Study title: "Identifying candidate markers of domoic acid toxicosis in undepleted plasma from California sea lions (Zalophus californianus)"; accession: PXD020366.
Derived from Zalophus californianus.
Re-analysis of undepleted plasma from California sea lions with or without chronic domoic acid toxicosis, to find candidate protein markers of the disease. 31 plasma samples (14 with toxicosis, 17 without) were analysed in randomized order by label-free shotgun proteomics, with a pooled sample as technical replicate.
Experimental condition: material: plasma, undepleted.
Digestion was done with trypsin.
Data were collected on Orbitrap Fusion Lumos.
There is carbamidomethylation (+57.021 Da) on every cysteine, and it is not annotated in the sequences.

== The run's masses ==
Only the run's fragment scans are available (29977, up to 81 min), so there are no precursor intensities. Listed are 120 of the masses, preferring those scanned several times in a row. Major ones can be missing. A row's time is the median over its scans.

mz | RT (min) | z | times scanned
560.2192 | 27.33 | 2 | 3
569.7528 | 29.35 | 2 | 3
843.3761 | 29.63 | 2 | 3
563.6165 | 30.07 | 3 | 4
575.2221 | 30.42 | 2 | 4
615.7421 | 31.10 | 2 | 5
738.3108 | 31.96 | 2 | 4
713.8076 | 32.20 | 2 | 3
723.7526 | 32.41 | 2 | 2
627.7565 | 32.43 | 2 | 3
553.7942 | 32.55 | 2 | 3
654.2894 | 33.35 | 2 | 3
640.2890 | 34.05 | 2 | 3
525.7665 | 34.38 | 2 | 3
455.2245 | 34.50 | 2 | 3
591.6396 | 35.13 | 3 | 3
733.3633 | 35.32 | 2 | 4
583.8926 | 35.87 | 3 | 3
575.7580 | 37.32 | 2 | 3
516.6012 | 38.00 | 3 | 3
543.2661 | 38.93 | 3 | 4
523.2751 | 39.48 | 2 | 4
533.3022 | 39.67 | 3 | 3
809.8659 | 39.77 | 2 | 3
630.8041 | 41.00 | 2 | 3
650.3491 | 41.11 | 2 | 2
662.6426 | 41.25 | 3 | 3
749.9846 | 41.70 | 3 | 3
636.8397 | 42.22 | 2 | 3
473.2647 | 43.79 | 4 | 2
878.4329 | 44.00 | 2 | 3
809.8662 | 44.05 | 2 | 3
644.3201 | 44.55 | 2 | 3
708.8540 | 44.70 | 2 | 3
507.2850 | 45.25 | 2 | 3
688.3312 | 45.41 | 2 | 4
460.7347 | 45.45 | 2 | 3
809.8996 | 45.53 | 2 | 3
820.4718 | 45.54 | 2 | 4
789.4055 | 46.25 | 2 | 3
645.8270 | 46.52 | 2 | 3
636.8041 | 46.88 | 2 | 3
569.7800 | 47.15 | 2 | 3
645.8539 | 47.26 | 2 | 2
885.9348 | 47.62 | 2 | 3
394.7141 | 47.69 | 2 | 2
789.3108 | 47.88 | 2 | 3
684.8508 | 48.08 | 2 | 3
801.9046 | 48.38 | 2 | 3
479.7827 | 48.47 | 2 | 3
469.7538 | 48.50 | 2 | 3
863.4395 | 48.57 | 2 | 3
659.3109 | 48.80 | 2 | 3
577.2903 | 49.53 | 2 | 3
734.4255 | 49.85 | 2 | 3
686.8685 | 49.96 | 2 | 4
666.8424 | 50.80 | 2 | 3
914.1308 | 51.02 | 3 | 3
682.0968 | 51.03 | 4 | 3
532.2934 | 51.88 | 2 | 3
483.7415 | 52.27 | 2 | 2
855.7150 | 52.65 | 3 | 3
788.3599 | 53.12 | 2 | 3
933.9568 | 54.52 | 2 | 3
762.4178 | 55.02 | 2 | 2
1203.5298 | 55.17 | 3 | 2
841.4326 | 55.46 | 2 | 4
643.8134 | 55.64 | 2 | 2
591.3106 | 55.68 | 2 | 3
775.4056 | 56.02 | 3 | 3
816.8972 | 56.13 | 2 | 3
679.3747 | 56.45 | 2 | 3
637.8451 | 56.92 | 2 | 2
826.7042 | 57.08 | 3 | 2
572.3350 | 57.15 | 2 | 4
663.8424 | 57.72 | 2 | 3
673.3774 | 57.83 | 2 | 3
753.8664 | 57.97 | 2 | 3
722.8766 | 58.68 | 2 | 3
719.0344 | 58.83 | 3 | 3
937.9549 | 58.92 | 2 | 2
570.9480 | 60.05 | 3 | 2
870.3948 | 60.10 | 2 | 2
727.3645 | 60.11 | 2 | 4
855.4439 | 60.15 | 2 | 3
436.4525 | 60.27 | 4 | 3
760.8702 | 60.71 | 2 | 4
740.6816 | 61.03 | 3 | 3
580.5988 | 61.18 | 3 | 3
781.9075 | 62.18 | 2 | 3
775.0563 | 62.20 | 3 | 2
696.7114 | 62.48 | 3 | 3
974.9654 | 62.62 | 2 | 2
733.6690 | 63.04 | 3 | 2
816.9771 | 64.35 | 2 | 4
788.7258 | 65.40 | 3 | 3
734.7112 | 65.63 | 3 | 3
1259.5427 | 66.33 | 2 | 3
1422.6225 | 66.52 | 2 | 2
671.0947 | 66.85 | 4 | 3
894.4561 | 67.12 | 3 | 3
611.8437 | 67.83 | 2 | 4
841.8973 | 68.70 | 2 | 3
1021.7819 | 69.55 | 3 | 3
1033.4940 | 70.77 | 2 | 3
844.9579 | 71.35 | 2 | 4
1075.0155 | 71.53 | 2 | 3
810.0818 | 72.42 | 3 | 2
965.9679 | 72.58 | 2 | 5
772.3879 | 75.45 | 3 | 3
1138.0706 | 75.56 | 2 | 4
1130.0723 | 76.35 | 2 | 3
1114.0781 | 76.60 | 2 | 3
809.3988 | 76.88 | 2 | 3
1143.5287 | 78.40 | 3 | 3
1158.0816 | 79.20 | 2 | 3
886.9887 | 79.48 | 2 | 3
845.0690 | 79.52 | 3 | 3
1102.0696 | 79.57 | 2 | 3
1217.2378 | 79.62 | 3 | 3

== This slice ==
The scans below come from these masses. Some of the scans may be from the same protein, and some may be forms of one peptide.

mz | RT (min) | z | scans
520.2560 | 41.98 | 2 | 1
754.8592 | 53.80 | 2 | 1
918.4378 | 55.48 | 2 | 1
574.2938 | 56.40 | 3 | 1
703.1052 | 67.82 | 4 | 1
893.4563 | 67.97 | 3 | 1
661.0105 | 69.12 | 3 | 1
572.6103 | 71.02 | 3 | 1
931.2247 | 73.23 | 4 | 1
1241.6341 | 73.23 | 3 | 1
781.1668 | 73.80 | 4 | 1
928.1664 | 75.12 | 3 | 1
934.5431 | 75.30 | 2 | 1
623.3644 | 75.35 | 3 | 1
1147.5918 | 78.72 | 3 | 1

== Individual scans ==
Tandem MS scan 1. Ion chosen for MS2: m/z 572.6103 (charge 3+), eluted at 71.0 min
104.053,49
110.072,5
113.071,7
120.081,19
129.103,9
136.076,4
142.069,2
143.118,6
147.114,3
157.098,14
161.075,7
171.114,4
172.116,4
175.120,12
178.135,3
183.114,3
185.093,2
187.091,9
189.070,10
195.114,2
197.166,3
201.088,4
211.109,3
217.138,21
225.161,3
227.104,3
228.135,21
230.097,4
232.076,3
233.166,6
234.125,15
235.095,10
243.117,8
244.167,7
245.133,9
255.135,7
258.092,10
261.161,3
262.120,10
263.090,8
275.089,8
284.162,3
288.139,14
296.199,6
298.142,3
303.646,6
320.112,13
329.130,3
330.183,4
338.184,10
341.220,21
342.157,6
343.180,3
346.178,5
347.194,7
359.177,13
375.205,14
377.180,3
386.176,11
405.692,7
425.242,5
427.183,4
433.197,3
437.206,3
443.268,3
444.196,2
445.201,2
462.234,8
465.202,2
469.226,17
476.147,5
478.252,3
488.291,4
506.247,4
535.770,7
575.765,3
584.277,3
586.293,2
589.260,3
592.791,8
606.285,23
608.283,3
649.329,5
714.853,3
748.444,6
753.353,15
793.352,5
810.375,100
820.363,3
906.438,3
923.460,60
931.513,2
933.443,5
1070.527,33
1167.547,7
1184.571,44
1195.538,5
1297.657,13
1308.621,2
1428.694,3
Call: VGMMLNFLGFHMYR
Certainty: confident
Protein: Angiotensinogen (AGT, A0A6J2D9B9)
Ion assignments: 810.375 is y6, 923.460 is y7, 104.053 is M immonium, 1184.571 is y9, 1070.527 is y8, 606.285 is y4, 228.135 is internal-LN, 217.138 is internal-ML-CO, 120.081 is F immonium, 469.226 is y3, 234.125 is internal-NF-CO, 753.353 is y5, 375.205 is internal-LNF, 288.139 is b3, 157.098 is b2, 320.112 is internal-GMM, 359.177 is internal-MLN, 1297.657 is y10, 175.120 is y1, 338.184 is y2, 235.095 is internal-MM-CO, 189.070 is internal-GM, 262.120 is internal-NF, 129.103 is a2, 245.133 is internal-ML, 592.791 is y9(2+), 263.090 is internal-MM, 462.234 is y7(2+), 405.692 is y6(2+), 535.770 is y8(2+), 161.075 is internal-GM-CO, 1167.547 is y9-NH3, 342.157 is internal-GFH, 303.646 is y4(2+), 233.166 is internal-FL-CO, 143.118 is internal-LG-CO, 649.329 is y10(2+), 110.072 is H immonium, 793.352 is y6-NH3, 506.247 is internal-MLNF, 488.291 is internal-LNFL, 171.114 is internal-LG, 136.076 is Y immonium, 261.161 is internal-FL, 906.438 is y7-NH3, 589.260 is y4-NH3, 1428.694 is y11, 714.853 is y11(2+), 433.197 is internal-GMML, 584.277 is y9-NH3(2+), 377.180 is y5(2+)

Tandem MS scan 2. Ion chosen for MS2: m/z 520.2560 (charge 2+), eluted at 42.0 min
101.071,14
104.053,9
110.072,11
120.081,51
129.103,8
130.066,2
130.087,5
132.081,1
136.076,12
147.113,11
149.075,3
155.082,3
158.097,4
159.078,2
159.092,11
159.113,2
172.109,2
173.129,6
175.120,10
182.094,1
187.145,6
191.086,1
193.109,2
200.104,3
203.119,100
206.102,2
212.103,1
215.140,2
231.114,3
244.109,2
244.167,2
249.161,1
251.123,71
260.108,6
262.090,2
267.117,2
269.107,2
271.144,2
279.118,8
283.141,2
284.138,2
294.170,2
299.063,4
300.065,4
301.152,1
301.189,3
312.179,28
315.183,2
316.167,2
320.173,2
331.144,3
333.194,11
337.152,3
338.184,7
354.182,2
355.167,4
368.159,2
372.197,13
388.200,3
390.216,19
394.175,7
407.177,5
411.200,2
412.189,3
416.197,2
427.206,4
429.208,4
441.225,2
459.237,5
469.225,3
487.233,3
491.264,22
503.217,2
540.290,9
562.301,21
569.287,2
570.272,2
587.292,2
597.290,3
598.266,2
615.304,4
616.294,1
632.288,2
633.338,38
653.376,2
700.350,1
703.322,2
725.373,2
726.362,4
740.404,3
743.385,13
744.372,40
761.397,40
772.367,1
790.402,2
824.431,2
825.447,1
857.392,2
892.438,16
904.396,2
Call: FMQAATGWK
Certainty: confident
Protein: Angiotensinogen (AGT, A0A6J2D9B9)
Ion assignments: 251.123 is a2, 120.081 is F immonium, 761.397 is y7, 744.372 is y7-NH3, 633.338 is y6, 491.264 is y4, 562.301 is y5, 390.216 is y3, 892.438 is y8, 101.071 is Q immonium, 372.197 is y7-H2O(2+), 743.385 is y7-H2O, 147.113 is y1, 333.194 is y2, 159.092 is W immonium, 104.053 is M immonium, 129.103 is y1-H2O, 279.118 is b2, 260.108 is internal-MQ, 130.087 is y1-NH3, 407.177 is b3, 200.104 is internal-QA, 331.144 is internal-MQA, 416.197 is internal-ATGW, 172.109 is internal-QA-CO, 316.167 is y2-NH3, 159.078 is internal-TG, 315.183 is y2-H2O, 244.109 is internal-GW, 632.288 is b6-H2O, 301.152 is internal-AATG

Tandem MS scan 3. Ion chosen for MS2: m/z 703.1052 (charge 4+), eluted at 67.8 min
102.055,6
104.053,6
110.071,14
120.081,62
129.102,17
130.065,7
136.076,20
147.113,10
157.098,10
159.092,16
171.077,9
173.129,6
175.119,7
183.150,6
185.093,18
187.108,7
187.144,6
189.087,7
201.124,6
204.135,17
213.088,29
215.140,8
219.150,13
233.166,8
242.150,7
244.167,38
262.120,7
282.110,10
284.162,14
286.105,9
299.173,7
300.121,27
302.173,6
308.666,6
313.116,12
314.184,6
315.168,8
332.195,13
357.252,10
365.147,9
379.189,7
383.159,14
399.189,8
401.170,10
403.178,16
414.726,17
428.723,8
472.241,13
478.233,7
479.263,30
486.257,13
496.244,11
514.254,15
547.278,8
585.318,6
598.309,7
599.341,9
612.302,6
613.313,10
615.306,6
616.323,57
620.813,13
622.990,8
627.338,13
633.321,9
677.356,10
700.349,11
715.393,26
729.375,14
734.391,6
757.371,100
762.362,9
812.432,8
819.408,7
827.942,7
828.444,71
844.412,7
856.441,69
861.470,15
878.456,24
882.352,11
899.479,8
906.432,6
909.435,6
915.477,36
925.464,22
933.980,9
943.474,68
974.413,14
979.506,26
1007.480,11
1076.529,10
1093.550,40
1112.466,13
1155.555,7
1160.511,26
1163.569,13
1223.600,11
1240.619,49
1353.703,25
Call: MDRPLSGVSPDSTLLFNTYVHFQGK
Certainty: confident
Protein: Angiotensinogen (AGT, A0A6J2D9B9)
Ion assignments: 757.371 is b7, 828.444 is a8, 856.441 is b8, 943.474 is b9, 120.081 is F immonium, 616.323 is y5, 1240.619 is y10, 1093.550 is y9, 915.477 is a9, 479.263 is y4, 213.088 is internal-PD, 300.121 is internal-SPD, 715.393 is y6, 979.506 is y8, 1353.703 is y11, 878.456 is y7, 925.464 is b9-H2O, 136.076 is Y immonium, 185.093 is internal-SP, 204.135 is y2, 129.102 is y1-H2O, 403.178 is b3, 514.254 is internal-PDSTL, 110.071 is H immonium, 729.375 is a7, 284.162 is internal-VSP, 332.195 is y3, 472.241 is b9(2+), 620.813 is y10(2+), 627.338 is internal-PDSTLL, 700.349 is b6, 1223.600 is y10-NH3, 147.113 is y1, 282.110 is internal-SPD-H2O, 1076.529 is y9-NH3, 157.098 is internal-GV, 613.313 is b5, 677.356 is y11(2+), 401.170 is internal-PDST, 933.980 is y16(2+), 171.077 is internal-ST-H2O, 547.278 is y9(2+), 215.140 is internal-TL, 315.168 is y3-NH3, 399.189 is internal-VSPD, 428.723 is b8(2+), 622.990 is y16(3+), 189.087 is internal-ST, 478.233 is internal-NTYV, 262.120 is internal-FN, 187.108 is y2-NH3, 379.189 is b7(2+), 1155.555 is b11, 827.942 is y14(2+), 104.053 is M immonium, 173.129 is internal-LS-CO, 612.302 is y10-NH3(2+), 187.144 is internal-TL-CO, 201.124 is internal-LS, 308.666 is y5(2+), 302.173 is internal-STL, 585.318 is a5, 314.184 is y3-H2O

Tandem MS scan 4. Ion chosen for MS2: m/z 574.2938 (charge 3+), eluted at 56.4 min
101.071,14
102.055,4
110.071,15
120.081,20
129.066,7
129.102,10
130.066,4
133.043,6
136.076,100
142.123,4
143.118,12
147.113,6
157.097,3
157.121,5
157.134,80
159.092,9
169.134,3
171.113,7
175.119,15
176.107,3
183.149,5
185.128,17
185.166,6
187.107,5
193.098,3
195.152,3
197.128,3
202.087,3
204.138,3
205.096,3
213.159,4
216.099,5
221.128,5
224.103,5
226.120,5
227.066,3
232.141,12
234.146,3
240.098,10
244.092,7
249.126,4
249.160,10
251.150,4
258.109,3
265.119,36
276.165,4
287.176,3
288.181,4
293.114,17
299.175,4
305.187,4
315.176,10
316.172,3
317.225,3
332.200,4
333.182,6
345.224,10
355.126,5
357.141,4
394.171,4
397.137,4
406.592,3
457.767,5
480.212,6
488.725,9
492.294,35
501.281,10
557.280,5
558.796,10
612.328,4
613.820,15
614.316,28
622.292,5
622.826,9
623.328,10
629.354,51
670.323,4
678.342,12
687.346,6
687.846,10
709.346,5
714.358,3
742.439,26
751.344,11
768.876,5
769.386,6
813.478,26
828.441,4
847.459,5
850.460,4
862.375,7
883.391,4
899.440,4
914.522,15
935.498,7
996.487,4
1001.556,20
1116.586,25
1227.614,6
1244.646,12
Call: AIYEQDSTALHFLGR
Certainty: confident
Protein: Angiotensinogen (AGT, A0A6J2D9B9)
Ion assignments: 136.076 is Y immonium, 157.134 is a2, 629.354 is y5, 265.119 is internal-YE-CO, 492.294 is y4, 614.316 is y11-NH3(2+), 742.439 is y6, 813.478 is y7, 1116.586 is y10, 120.081 is F immonium, 1001.556 is y9, 185.128 is b2, 293.114 is internal-YE, 914.522 is y8, 613.820 is y11-H2O(2+), 175.119 is y1, 110.071 is H immonium, 101.071 is Q immonium, 143.118 is internal-LG-CO, 678.342 is y12-H2O(2+), 232.141 is y2, 1244.646 is y11, 501.281 is y9(2+), 687.846 is y12(2+) M+1, 345.224 is y3, 558.796 is y10(2+), 315.176 is y5(2+), 623.328 is y11(2+) M+1, 240.098 is internal-EQ-H2O, 622.826 is y11(2+), 171.113 is internal-LG, 244.092 is internal-QD, 1227.614 is y11-NH3, 687.346 is y12(2+), 216.099 is internal-QD-CO, 457.767 is y8(2+), 768.876 is y13(2+), 102.055 is E immonium, 612.328 is y5-NH3, 251.150 is internal-LH, 258.109 is internal-EQ

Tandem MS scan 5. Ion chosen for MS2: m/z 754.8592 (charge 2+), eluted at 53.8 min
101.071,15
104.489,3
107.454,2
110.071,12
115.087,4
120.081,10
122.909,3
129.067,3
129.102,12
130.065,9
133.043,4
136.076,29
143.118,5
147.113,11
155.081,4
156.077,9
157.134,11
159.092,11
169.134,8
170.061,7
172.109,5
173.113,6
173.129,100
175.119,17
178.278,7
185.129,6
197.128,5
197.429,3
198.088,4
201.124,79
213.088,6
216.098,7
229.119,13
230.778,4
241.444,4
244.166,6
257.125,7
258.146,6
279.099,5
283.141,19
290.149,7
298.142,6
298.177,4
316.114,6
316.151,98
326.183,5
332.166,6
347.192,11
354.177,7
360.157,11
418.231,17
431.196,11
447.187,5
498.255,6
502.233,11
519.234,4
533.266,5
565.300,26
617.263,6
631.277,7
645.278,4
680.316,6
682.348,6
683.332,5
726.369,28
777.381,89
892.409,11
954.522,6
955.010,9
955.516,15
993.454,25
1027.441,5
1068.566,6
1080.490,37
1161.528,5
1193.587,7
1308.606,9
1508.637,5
Call: SLDLSTDPDFAAEK
Certainty: confident
Protein: Angiotensinogen (AGT, A0A6J2D9B9)
Ion assignments: 173.129 is a2, 316.151 is b3, 777.381 is y7, 201.124 is b2, 1080.490 is y10, 565.300 is y5, 993.454 is y9, 418.231 is y4, 229.119 is internal-LD, 129.102 is y1-H2O, 147.113 is y1, 892.409 is y8, 502.233 is internal-PDFAA, 360.157 is internal-PDF, 431.196 is internal-PDFA, 347.192 is y3, 120.081 is F immonium, 1308.606 is y12, 290.149 is internal-FAA, 1193.587 is y11, 631.277 is internal-PDFAAE, 213.088 is internal-DP, 298.142 is b3-H2O, 258.146 is y2-H2O, 498.255 is b5-H2O

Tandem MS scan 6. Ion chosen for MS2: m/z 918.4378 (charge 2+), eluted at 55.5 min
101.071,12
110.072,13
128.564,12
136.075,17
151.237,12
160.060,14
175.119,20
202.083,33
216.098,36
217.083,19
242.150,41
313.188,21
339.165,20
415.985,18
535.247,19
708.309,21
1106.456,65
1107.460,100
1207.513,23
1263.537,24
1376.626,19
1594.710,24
Call: no confident match

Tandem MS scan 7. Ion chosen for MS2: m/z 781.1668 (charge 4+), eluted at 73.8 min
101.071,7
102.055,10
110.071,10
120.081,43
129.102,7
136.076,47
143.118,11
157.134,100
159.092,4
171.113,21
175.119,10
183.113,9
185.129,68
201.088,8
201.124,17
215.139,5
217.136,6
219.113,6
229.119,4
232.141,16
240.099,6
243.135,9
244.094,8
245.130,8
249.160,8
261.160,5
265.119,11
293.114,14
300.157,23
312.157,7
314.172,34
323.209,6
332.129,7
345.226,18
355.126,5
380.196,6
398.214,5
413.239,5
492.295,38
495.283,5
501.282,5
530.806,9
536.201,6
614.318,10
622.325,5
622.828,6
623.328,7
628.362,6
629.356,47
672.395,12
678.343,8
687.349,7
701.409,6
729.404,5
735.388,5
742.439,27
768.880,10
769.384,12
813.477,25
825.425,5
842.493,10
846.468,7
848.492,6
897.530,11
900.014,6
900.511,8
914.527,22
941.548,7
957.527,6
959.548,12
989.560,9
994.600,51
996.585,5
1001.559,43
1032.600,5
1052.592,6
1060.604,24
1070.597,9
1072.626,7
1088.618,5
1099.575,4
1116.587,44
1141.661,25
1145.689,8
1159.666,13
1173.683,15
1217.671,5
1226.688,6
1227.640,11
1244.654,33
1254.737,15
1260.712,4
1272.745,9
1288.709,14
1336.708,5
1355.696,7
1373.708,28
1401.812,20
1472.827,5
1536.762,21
Compared with scan 4, this peptide measures about 1400.78 Da heavier. The peaks in common include that scan's y8, y9, y9(2+), y10, y11, y11(2+), y12(2+) and y13(2+).
Call: ALEVTLNRPFLFAIYEQDSTALHFLGR
Certainty: confident
Protein: Angiotensinogen (AGT, A0A6J2D9B9)
Ion assignments: 157.134 is a2, 185.129 is b2, 629.356 is y5, 136.076 is Y immonium, 1116.587 is y10, 1001.559 is y9, 120.081 is F immonium, 492.295 is y4, 314.172 is b3, 1244.654 is y11, 1373.708 is y12, 742.439 is y6, 1141.661 is b10, 813.477 is y7, 914.527 is y8, 171.113 is internal-LG, 1536.762 is y13, 1401.812 is b12, 345.226 is y3, 201.124 is internal-VT, 232.141 is y2, 1254.737 is b11, 293.114 is internal-YE, 769.384 is y13(2+) M+1, 897.530 is b8, 265.119 is internal-YE-CO, 1227.640 is y11-NH3, 143.118 is internal-LG-CO, 768.880 is y13(2+), 102.055 is E immonium, 110.071 is H immonium, 614.318 is y11-NH3(2+), 175.119 is y1, 183.113 is internal-VT-H2O, 243.135 is internal-LE, 244.094 is internal-QD, 678.343 is y12-H2O(2+), 245.130 is internal-PF, 1355.696 is y12-H2O, 623.328 is y16(3+), 687.349 is y12(2+), 101.071 is Q immonium, 622.828 is y11(2+), 217.136 is internal-PF-CO, 701.409 is b12(2+), 219.113 is internal-FA, 536.201 is internal-YEQD, 215.139 is internal-TL, 501.282 is y9(2+), 261.160 is internal-FL, 413.239 is b4, 1472.827 is b13, 825.425 is y14(2+), 229.119 is internal-EV, 1099.575 is y10-NH3

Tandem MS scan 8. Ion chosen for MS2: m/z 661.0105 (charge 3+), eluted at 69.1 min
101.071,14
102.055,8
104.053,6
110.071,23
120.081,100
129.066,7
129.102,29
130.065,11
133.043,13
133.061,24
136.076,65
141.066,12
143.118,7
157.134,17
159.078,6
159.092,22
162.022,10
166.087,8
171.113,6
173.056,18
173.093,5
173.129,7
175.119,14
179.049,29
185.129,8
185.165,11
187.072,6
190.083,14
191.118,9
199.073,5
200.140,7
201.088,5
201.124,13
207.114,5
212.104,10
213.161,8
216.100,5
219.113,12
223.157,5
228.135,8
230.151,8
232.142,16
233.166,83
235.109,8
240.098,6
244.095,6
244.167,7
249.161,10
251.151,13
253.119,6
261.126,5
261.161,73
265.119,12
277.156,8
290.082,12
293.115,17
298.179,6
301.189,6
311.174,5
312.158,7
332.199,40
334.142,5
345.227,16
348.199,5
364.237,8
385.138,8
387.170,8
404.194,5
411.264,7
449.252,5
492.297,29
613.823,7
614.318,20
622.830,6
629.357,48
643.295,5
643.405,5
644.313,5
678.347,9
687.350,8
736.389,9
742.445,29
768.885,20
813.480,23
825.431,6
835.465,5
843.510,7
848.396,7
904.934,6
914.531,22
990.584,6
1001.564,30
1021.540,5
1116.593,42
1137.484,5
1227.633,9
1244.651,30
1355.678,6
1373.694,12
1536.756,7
Relative to scan 4, this peptide measures about 260.15 Da heavier. Shared peaks include scan 4's y7, y8, y9, y10, y11, y11(2+), y12(2+) and y13(2+).
Call: LFAIYEQDSTALHFLGR
Certainty: confident
Protein: Angiotensinogen (AGT, A0A6J2D9B9)
Ion assignments: 120.081 is F immonium, 233.166 is a2, 261.161 is b2, 136.076 is Y immonium, 629.357 is y5, 1116.593 is y10, 332.199 is b3, 1001.564 is y9, 1244.651 is y11, 492.297 is y4, 742.445 is y6, 110.071 is H immonium, 813.480 is y7, 914.531 is y8, 614.318 is y11-NH3(2+), 768.885 is y13(2+), 293.115 is internal-YE, 157.134 is internal-AI-CO, 232.142 is y2, 345.227 is y3, 101.071 is Q immonium, 175.119 is y1, 251.151 is internal-LH, 265.119 is internal-YE-CO, 219.113 is internal-FA, 1373.694 is y12, 249.161 is internal-IY-CO, 1227.633 is y11-NH3, 678.347 is y12-H2O(2+), 191.118 is internal-FA-CO, 277.156 is internal-IY, 687.350 is y12(2+), 185.129 is internal-AI, 102.055 is E immonium, 1536.756 is y13, 613.823 is y11-H2O(2+), 143.118 is internal-LG-CO, 622.830 is y11(2+), 825.431 is y14(2+), 171.113 is internal-LG, 244.095 is internal-QD, 1355.678 is y12-H2O, 216.100 is internal-QD-CO, 223.157 is internal-LH-CO, 173.093 is internal-TA, 449.252 is y8-NH3(2+)

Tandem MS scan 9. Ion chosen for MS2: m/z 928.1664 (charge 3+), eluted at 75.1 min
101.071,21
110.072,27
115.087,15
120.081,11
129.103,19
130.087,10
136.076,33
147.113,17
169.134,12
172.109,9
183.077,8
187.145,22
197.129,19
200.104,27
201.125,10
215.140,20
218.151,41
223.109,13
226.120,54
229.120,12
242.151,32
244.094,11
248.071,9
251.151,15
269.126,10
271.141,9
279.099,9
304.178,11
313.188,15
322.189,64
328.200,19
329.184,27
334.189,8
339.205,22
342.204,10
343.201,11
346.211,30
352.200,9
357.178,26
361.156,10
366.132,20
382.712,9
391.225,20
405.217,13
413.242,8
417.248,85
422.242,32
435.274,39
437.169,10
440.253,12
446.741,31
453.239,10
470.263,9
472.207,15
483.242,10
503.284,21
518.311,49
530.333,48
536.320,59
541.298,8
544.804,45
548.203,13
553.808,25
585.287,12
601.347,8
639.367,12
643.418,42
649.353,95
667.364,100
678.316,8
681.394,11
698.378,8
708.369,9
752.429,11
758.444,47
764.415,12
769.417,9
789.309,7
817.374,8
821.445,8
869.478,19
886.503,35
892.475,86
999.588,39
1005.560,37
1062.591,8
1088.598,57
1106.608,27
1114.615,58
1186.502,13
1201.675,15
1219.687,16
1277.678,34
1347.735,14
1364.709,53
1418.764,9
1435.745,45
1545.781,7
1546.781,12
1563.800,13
Call: AIHLTMPQLTLQASYDLQDLLAQAK
Certainty: confident
Protein: Angiotensinogen (AGT, A0A6J2D9B9)
Ion assignments: 667.364 is b6, 649.353 is b6-H2O, 892.475 is b8, 417.248 is y4, 322.189 is b3, 536.320 is b5, 1114.615 is y10, 1088.598 is b10-H2O, 226.120 is internal-PQ, 1364.709 is y12, 518.311 is b5-H2O, 530.333 is y5, 758.444 is y7, 1435.745 is y13, 544.804 is b10-H2O(2+), 643.418 is y6, 218.151 is y2, 999.588 is y9, 435.274 is b4, 1005.560 is b9, 886.503 is y8, 1277.678 is y11, 136.076 is Y immonium, 242.151 is internal-QL, 446.741 is b8(2+), 346.211 is y3, 200.104 is internal-QA, 110.072 is H immonium, 1106.608 is b10, 329.184 is y3-NH3, 357.178 is internal-DLQ, 553.808 is b10(2+), 187.145 is internal-LT-CO, 339.205 is internal-PQL, 101.071 is Q immonium, 503.284 is b9(2+), 215.140 is internal-LT, 366.132 is internal-SYD, 197.129 is internal-LT-H2O, 129.103 is y1-H2O, 869.478 is y8-NH3, 328.200 is y3-H2O, 147.113 is y1, 1219.687 is b11, 472.207 is internal-DLQD, 251.151 is internal-IH, 1201.675 is b11-H2O, 313.188 is internal-LQA, 1563.800 is y14, 1546.781 is y14-NH3, 440.253 is internal-PQLT, 229.120 is internal-DL, 764.415 is b7, 639.367 is a6, 343.201 is internal-QLT, 681.394 is internal-PQLTLQ, 304.178 is b3-H2O, 244.094 is internal-QD, 342.204 is internal-DLL, 483.242 is internal-HLTM, 437.169 is internal-ASYD, 130.087 is y1-NH3, 201.125 is y2-NH3, 470.263 is internal-LQDL, 382.712 is b7(2+), 271.141 is internal-AQA, 279.099 is internal-YD, 352.200 is internal-HLT, 172.109 is internal-QA-CO, 413.242 is internal-DLLA, 601.347 is b11-H2O(2+), 334.189 is b6(2+)

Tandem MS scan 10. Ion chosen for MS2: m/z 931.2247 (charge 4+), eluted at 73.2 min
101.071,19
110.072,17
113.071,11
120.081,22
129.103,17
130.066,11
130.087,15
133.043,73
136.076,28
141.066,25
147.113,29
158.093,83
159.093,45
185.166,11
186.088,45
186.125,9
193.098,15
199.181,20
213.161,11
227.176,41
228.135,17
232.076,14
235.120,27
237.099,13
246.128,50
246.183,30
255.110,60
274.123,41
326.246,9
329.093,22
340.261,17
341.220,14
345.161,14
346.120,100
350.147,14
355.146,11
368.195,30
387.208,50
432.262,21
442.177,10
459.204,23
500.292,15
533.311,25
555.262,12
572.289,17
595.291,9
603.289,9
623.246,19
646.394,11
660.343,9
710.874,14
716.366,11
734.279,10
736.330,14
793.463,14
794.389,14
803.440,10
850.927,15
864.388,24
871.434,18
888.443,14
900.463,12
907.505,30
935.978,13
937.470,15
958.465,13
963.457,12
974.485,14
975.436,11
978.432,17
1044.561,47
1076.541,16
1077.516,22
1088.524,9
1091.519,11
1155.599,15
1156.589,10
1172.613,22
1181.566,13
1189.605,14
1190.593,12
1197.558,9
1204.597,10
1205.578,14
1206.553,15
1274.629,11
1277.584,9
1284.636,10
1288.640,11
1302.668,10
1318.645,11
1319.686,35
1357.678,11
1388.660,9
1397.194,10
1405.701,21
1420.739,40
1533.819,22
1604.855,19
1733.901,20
Call: NACLLLVQPHDASDLQNVEALTFQHNFLTWVK
Certainty: confident
Protein: Angiotensinogen (AGT, A0A6J2D9B9)
Ion assignments: 346.120 is b3, 158.093 is a2, 133.043 is C(cam) immonium, 387.208 is internal-CLL, 246.128 is internal-CL-CO, 1044.561 is y8, 186.088 is b2, 159.093 is W immonium, 227.176 is internal-LL, 274.123 is internal-CL, 1420.739 is y11, 1319.686 is y10, 246.183 is y2, 907.505 is y7, 147.113 is y1, 235.120 is internal-PH, 533.311 is y4, 459.204 is b4, 329.093 is b3-NH3, 120.081 is F immonium, 1533.819 is y12, 1172.613 is y9, 1405.701 is y24(2+), 432.262 is y3, 199.181 is internal-LL-CO, 1733.901 is y14, 101.071 is Q immonium, 1604.855 is y13, 623.246 is internal-PHDASD, 340.261 is internal-LLL, 572.289 is b5, 129.103 is y1-H2O, 228.135 is internal-VQ, 110.072 is H immonium, 130.087 is y1-NH3, 500.292 is internal-CLLL, 1155.599 is y9-NH3, 937.470 is y24(3+), 345.161 is internal-ACL, 888.443 is b16(2+), 232.076 is internal-AC, 350.147 is internal-PHD, 793.463 is y6, 710.874 is y11(2+), 341.220 is internal-LVQ, 555.262 is b5-NH3, 185.166 is internal-LV-CO, 1288.640 is y22(2+), 646.394 is y5, 213.161 is internal-LV, 1397.194 is y24-NH3(2+), 1302.668 is y10-NH3, 442.177 is b4-NH3, 326.246 is internal-LLV, 660.343 is y10(2+)

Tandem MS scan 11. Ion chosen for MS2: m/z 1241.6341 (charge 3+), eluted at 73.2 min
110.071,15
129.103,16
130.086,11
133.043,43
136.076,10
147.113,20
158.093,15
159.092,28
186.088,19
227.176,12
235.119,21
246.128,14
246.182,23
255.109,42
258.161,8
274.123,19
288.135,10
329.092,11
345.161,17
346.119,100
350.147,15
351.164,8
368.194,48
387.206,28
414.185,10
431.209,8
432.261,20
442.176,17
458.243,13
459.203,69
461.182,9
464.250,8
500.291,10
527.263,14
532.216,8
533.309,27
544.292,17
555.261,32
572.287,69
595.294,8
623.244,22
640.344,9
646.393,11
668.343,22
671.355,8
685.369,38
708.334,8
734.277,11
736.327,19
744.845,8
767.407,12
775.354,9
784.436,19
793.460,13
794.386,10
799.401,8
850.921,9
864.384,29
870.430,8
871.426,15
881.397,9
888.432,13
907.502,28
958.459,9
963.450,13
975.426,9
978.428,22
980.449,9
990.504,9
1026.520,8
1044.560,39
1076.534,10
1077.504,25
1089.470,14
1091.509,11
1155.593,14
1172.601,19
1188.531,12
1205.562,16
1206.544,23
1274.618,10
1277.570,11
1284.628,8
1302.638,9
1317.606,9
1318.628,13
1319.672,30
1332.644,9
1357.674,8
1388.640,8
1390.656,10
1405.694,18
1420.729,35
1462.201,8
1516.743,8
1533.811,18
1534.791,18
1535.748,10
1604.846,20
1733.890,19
Call: NACLLLVQPHDASDLQNVEALTFQHNFLTWVK with an M+1 precursor
Certainty: confident
Protein: Angiotensinogen (AGT, A0A6J2D9B9)
Ion assignments: 346.119 is b3, 572.287 is b5, 459.203 is b4, 133.043 is C(cam) immonium, 1044.560 is y8, 685.369 is b6, 1420.729 is y11, 555.261 is b5-NH3, 1319.672 is y10, 907.502 is y7, 387.206 is internal-CLL, 159.092 is W immonium, 533.309 is y4, 246.182 is y2, 623.244 is internal-PHDASD, 668.343 is b6-NH3, 235.119 is internal-PH, 147.113 is y1, 1604.846 is y13, 432.261 is y3, 1733.890 is y14, 274.123 is internal-CL, 1172.601 is y9, 186.088 is b2, 784.436 is b7, 1405.694 is y24(2+), 1533.811 is y12, 442.176 is b4-NH3, 544.292 is a5, 345.161 is internal-ACL, 129.103 is y1-H2O, 110.071 is H immonium, 158.093 is a2, 350.147 is internal-PHD, 1155.593 is y9-NH3, 246.128 is internal-CL-CO, 888.432 is b16(2+), 793.460 is y6, 458.243 is internal-ACLL, 767.407 is y12(2+), 227.176 is internal-LL, 329.092 is b3-NH3, 646.393 is y5, 130.086 is y1-NH3, 288.135 is internal-TW, 500.291 is internal-CLLL, 1302.638 is y10-NH3, 431.209 is a4, 1516.743 is b14-H2O

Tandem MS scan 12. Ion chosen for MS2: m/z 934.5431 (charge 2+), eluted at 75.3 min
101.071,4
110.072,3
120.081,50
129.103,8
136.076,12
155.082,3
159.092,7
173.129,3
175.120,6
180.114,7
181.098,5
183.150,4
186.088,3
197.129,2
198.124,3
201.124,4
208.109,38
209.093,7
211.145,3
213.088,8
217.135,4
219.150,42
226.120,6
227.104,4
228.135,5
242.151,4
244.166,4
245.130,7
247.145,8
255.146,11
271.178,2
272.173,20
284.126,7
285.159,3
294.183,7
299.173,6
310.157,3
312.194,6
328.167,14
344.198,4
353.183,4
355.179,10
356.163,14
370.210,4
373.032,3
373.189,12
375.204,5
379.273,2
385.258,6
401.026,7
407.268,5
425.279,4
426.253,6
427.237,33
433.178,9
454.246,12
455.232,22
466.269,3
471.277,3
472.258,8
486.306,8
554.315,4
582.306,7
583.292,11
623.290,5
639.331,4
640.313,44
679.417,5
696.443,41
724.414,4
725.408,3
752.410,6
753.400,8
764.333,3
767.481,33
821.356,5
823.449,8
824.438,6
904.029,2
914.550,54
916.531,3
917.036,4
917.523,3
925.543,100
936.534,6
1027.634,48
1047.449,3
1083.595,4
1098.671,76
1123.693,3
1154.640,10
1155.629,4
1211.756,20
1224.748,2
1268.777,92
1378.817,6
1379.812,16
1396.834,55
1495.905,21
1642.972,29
Call: QPFVQGLALFAPITLPR
Certainty: confident
Protein: Angiotensinogen (AGT, A0A6J2D9B9)
Ion assignments: 925.543 is p-H2O(2+), 1268.777 is y12, 1098.671 is y10, 1396.834 is y13, 914.550 is y8, 120.081 is F immonium, 1027.634 is y9, 640.313 is b6-NH3, 219.150 is internal-FV-CO, 696.443 is y6, 208.109 is b2-H2O, 767.481 is y7, 1642.972 is y15, 455.232 is b4-NH3, 1495.905 is y14, 1211.756 is y11, 272.173 is y2, 1379.812 is y13-NH3, 356.163 is b3-NH3, 373.189 is b3, 454.246 is b4-H2O, 583.292 is b5-NH3, 255.146 is y2-NH3, 355.179 is b3-H2O, 1154.640 is b11-H2O, 753.400 is b7-NH3, 472.258 is b4, 486.306 is y4, 823.449 is b8-H2O, 247.145 is internal-FV, 582.306 is b5-H2O, 245.130 is internal-PF, 209.093 is b2-NH3, 294.183 is internal-PIT-H2O, 175.120 is y1, 936.534 is b9-H2O, 824.438 is b8-NH3, 385.258 is y3, 1378.817 is y13-H2O, 299.173 is internal-QGL, 226.120 is b2, 752.410 is b7-H2O, 312.194 is internal-PIT, 375.204 is internal-FVQ, 679.417 is y6-NH3, 228.135 is internal-VQ, 217.135 is internal-PF-CO, 101.071 is a1, 1155.629 is b11-NH3, 344.198 is internal-PFV, 183.150 is internal-PI-CO, 242.151 is internal-GLA, 1083.595 is b10-H2O, 639.331 is b6-H2O, 370.210 is internal-QGLA, 425.279 is internal-PITL, 211.145 is internal-PI, 198.124 is a2, 186.088 is internal-QG, 285.159 is internal-VQG

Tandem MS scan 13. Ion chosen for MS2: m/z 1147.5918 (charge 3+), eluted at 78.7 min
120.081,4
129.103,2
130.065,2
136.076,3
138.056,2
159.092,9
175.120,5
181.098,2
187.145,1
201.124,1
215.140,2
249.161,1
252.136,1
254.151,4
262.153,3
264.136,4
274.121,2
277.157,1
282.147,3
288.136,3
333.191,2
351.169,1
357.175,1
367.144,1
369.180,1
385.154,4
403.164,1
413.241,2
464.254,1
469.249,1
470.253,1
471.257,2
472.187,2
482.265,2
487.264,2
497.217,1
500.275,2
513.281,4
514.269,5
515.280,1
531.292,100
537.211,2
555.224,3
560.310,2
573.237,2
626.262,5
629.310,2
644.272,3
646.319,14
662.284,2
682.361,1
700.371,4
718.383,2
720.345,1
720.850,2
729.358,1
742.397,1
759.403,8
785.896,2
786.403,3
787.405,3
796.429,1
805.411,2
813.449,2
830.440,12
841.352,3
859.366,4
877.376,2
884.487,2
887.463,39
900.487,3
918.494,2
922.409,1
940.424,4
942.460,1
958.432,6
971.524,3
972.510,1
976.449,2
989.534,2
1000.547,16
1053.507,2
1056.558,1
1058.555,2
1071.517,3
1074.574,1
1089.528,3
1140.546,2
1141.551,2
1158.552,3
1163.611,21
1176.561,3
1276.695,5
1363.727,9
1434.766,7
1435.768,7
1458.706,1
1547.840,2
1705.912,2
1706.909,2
Call: ESWSTAGGTVLSPTTLFGTLASLYLGALDPTASR
Certainty: confident
Protein: Angiotensinogen (AGT, A0A6J2D9B9)
Ion assignments: 531.292 is y5, 887.463 is y9, 1163.611 is y11, 1000.547 is y10, 646.319 is y6, 830.440 is y8, 159.092 is W immonium, 1363.727 is y13, 759.403 is y7, 1435.768 is y14 M+1, 1434.766 is y14, 958.432 is b10-H2O, 175.120 is y1, 514.269 is y5-NH3, 1276.695 is y12, 120.081 is F immonium, 385.154 is b3-H2O, 513.281 is y5-H2O, 859.366 is b9-H2O, 1089.528 is b11, 1158.552 is b12-H2O, 1071.517 is b11-H2O, 644.272 is b6-H2O, 136.076 is Y immonium, 262.153 is y2, 1176.561 is b12, 1706.909 is y17 M+1, 274.121 is internal-SW, 573.237 is b5-H2O, 662.284 is b6, 1705.912 is y17, 413.241 is internal-PTTL, 333.191 is y3, 877.376 is b9, 1547.840 is y15, 976.449 is b10, 472.187 is b4-H2O, 560.310 is internal-PTTLF, 215.140 is internal-TL, 918.494 is y18-NH3(2+), 403.164 is b3, 249.161 is internal-LY-CO, 187.145 is internal-TL-CO, 201.124 is internal-TV, 277.157 is internal-LY

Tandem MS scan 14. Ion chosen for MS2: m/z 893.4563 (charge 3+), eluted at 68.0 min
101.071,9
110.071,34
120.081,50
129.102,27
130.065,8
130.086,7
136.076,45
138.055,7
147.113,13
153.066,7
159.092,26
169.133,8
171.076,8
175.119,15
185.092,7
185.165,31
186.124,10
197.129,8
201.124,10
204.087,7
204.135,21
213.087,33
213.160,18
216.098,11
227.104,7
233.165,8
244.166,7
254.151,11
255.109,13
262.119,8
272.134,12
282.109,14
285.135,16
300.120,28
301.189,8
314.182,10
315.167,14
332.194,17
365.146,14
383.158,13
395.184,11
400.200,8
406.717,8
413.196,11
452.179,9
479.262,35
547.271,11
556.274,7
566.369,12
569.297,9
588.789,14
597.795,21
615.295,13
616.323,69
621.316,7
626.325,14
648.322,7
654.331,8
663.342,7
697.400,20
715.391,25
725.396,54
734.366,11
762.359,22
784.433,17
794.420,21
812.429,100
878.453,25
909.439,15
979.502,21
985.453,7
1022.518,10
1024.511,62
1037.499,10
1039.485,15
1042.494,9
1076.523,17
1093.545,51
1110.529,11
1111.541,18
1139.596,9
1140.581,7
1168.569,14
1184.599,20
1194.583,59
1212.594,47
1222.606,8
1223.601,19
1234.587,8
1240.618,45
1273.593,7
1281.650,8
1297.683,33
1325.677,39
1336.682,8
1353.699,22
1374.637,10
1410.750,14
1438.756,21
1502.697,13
Relative to scan 3, the neutral mass is about 131.04 Da lighter. Shared peaks include scan 3's y5, y6, y7, y8, y9, y9(2+), y10 and y11. Shifted by that mass, divided by the ion's charge: that scan's b3 to 272.134 (b2 here), b7 to 626.325 (b6 here), b8 to 725.396 (b7 here), b9 to 812.429 (b8 here), b9(2+) to 406.717 (b8(2+) here).
Call: DRPLSGVSPDSTLLFNTYVHFQGK
Certainty: confident
Protein: Angiotensinogen (AGT, A0A6J2D9B9)
Ion assignments: 812.429 is b8, 616.323 is y5, 1024.511 is b10, 1194.583 is b12-H2O, 725.396 is b7, 1093.545 is y9, 120.081 is F immonium, 1212.594 is b12, 1240.618 is y10, 136.076 is Y immonium, 1325.677 is b13, 479.262 is y4, 110.071 is H immonium, 1297.683 is a13, 213.087 is internal-PD, 300.120 is internal-SPD, 129.102 is y1-H2O, 878.453 is y7, 715.391 is y6, 1353.699 is y11, 204.135 is y2, 597.795 is b12-H2O(2+), 1438.756 is b14, 794.420 is b8-H2O, 979.502 is y8, 697.400 is a7, 1184.599 is a12, 1111.541 is b11, 1076.523 is y9-NH3, 332.194 is y3, 784.433 is a8, 285.135 is internal-HF, 315.167 is y3-NH3, 282.109 is internal-SPD-H2O, 626.325 is b6, 255.109 is b2-NH3, 147.113 is y1, 272.134 is b2, 547.271 is y9(2+), 413.196 is internal-HFQ, 216.098 is internal-NT, 201.124 is internal-LS, 186.124 is y2-H2O, 314.182 is y3-H2O, 101.071 is Q immonium, 654.331 is b13-H2O(2+), 1336.682 is y11-NH3, 1222.606 is y10-H2O, 400.200 is internal-YVH, 262.119 is internal-FN, 406.717 is b8(2+), 556.274 is b11(2+), 185.092 is internal-SP, 130.086 is y1-NH3, 663.342 is b13(2+)

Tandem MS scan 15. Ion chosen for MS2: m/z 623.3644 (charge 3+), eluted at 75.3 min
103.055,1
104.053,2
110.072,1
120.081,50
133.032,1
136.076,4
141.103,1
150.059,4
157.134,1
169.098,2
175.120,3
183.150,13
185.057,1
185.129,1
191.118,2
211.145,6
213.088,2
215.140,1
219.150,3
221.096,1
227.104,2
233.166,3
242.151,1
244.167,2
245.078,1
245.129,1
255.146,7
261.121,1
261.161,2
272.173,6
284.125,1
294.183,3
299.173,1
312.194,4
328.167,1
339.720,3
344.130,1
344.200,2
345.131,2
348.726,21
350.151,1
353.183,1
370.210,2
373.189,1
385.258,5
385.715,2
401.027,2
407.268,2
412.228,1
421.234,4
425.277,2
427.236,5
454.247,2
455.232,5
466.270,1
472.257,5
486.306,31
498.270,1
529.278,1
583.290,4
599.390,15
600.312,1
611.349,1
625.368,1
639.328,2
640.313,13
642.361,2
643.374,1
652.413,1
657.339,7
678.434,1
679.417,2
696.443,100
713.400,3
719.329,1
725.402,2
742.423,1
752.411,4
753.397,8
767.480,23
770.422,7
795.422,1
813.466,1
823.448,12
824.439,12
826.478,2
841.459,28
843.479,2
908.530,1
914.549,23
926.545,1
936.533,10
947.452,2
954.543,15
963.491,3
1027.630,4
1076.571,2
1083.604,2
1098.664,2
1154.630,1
Same neutral mass as scan 12, in a different charge state and at about the same time. The peaks in common include that scan's y2, y3, y4, y6, y7, y8, y9 and y10.
Call: QPFVQGLALFAPITLPR
Certainty: confident
Protein: Angiotensinogen (AGT, A0A6J2D9B9)
Ion assignments: 696.443 is y6, 120.081 is F immonium, 486.306 is y4, 841.459 is b8, 767.480 is y7, 914.549 is y8, 348.726 is y6(2+), 599.390 is y5, 954.543 is b9, 640.313 is b6-NH3, 183.150 is internal-PI-CO, 824.439 is b8-NH3, 823.448 is b8-H2O, 936.533 is b9-H2O, 753.397 is b7-NH3, 770.422 is b7, 657.339 is b6, 255.146 is y2-NH3, 272.173 is y2, 211.145 is internal-PI, 472.257 is b4, 385.258 is y3, 455.232 is b4-NH3, 312.194 is internal-PIT, 583.290 is b5-NH3, 752.411 is b7-H2O, 1027.630 is y9, 175.120 is y1, 233.166 is internal-LF-CO, 294.183 is internal-PIT-H2O, 339.720 is y6-H2O(2+), 639.328 is b6-H2O, 1083.604 is b10-H2O, 425.277 is internal-PITL, 261.161 is internal-LF, 642.361 is internal-PFVQGL, 679.417 is y6-NH3, 169.098 is internal-AP, 344.200 is internal-PFV, 370.210 is internal-QGLA, 1098.664 is y10, 454.247 is b4-H2O, 813.466 is a8, 373.189 is b3, 141.103 is internal-AP-CO, 529.278 is internal-PFVQG, 1154.630 is b11-H2O, 742.423 is a7, 299.173 is internal-QGL, 926.545 is a9, 185.129 is internal-LA, 157.134 is internal-LA-CO, 215.140 is internal-IT, 245.129 is internal-PF, 242.151 is internal-GLA, 600.312 is b5, 678.434 is y6-H2O

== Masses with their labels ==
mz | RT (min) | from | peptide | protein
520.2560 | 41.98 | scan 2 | FMQAATGWK | AGT
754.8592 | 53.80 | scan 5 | SLDLSTDPDFAAEK | AGT
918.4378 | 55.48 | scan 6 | no label | -
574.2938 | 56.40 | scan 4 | AIYEQDSTALHFLGR | AGT
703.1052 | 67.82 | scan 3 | MDRPLSGVSPDSTLLFNTYVHFQGK | AGT
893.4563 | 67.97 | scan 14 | DRPLSGVSPDSTLLFNTYVHFQGK | AGT
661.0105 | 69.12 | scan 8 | LFAIYEQDSTALHFLGR | AGT
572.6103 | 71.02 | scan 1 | VGMMLNFLGFHMYR | AGT
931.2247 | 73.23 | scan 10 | NACLLLVQPHDASDLQNVEALTFQHNFLTWVK | AGT
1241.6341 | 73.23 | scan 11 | NACLLLVQPHDASDLQNVEALTFQHNFLTWVK with an M+1 precursor | AGT
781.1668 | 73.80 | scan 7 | ALEVTLNRPFLFAIYEQDSTALHFLGR | AGT
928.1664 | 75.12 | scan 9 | AIHLTMPQLTLQASYDLQDLLAQAK | AGT
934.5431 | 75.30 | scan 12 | QPFVQGLALFAPITLPR | AGT
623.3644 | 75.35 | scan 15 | QPFVQGLALFAPITLPR | AGT
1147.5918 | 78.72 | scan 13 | ESWSTAGGTVLSPTTLFGTLASLYLGALDPTASR | AGT

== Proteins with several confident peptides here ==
- Scans 1, 2, 3, 4, 5, 7, 8, 9, 10, 11, 12, 13, 14 and 15: 12 peptides of Angiotensinogen (AGT, A0A6J2D9B9). These scans cover residues 97-110, 114-147, 211-241, 245-278, 330-361, 367-391 and 443-469 of its 477 residues.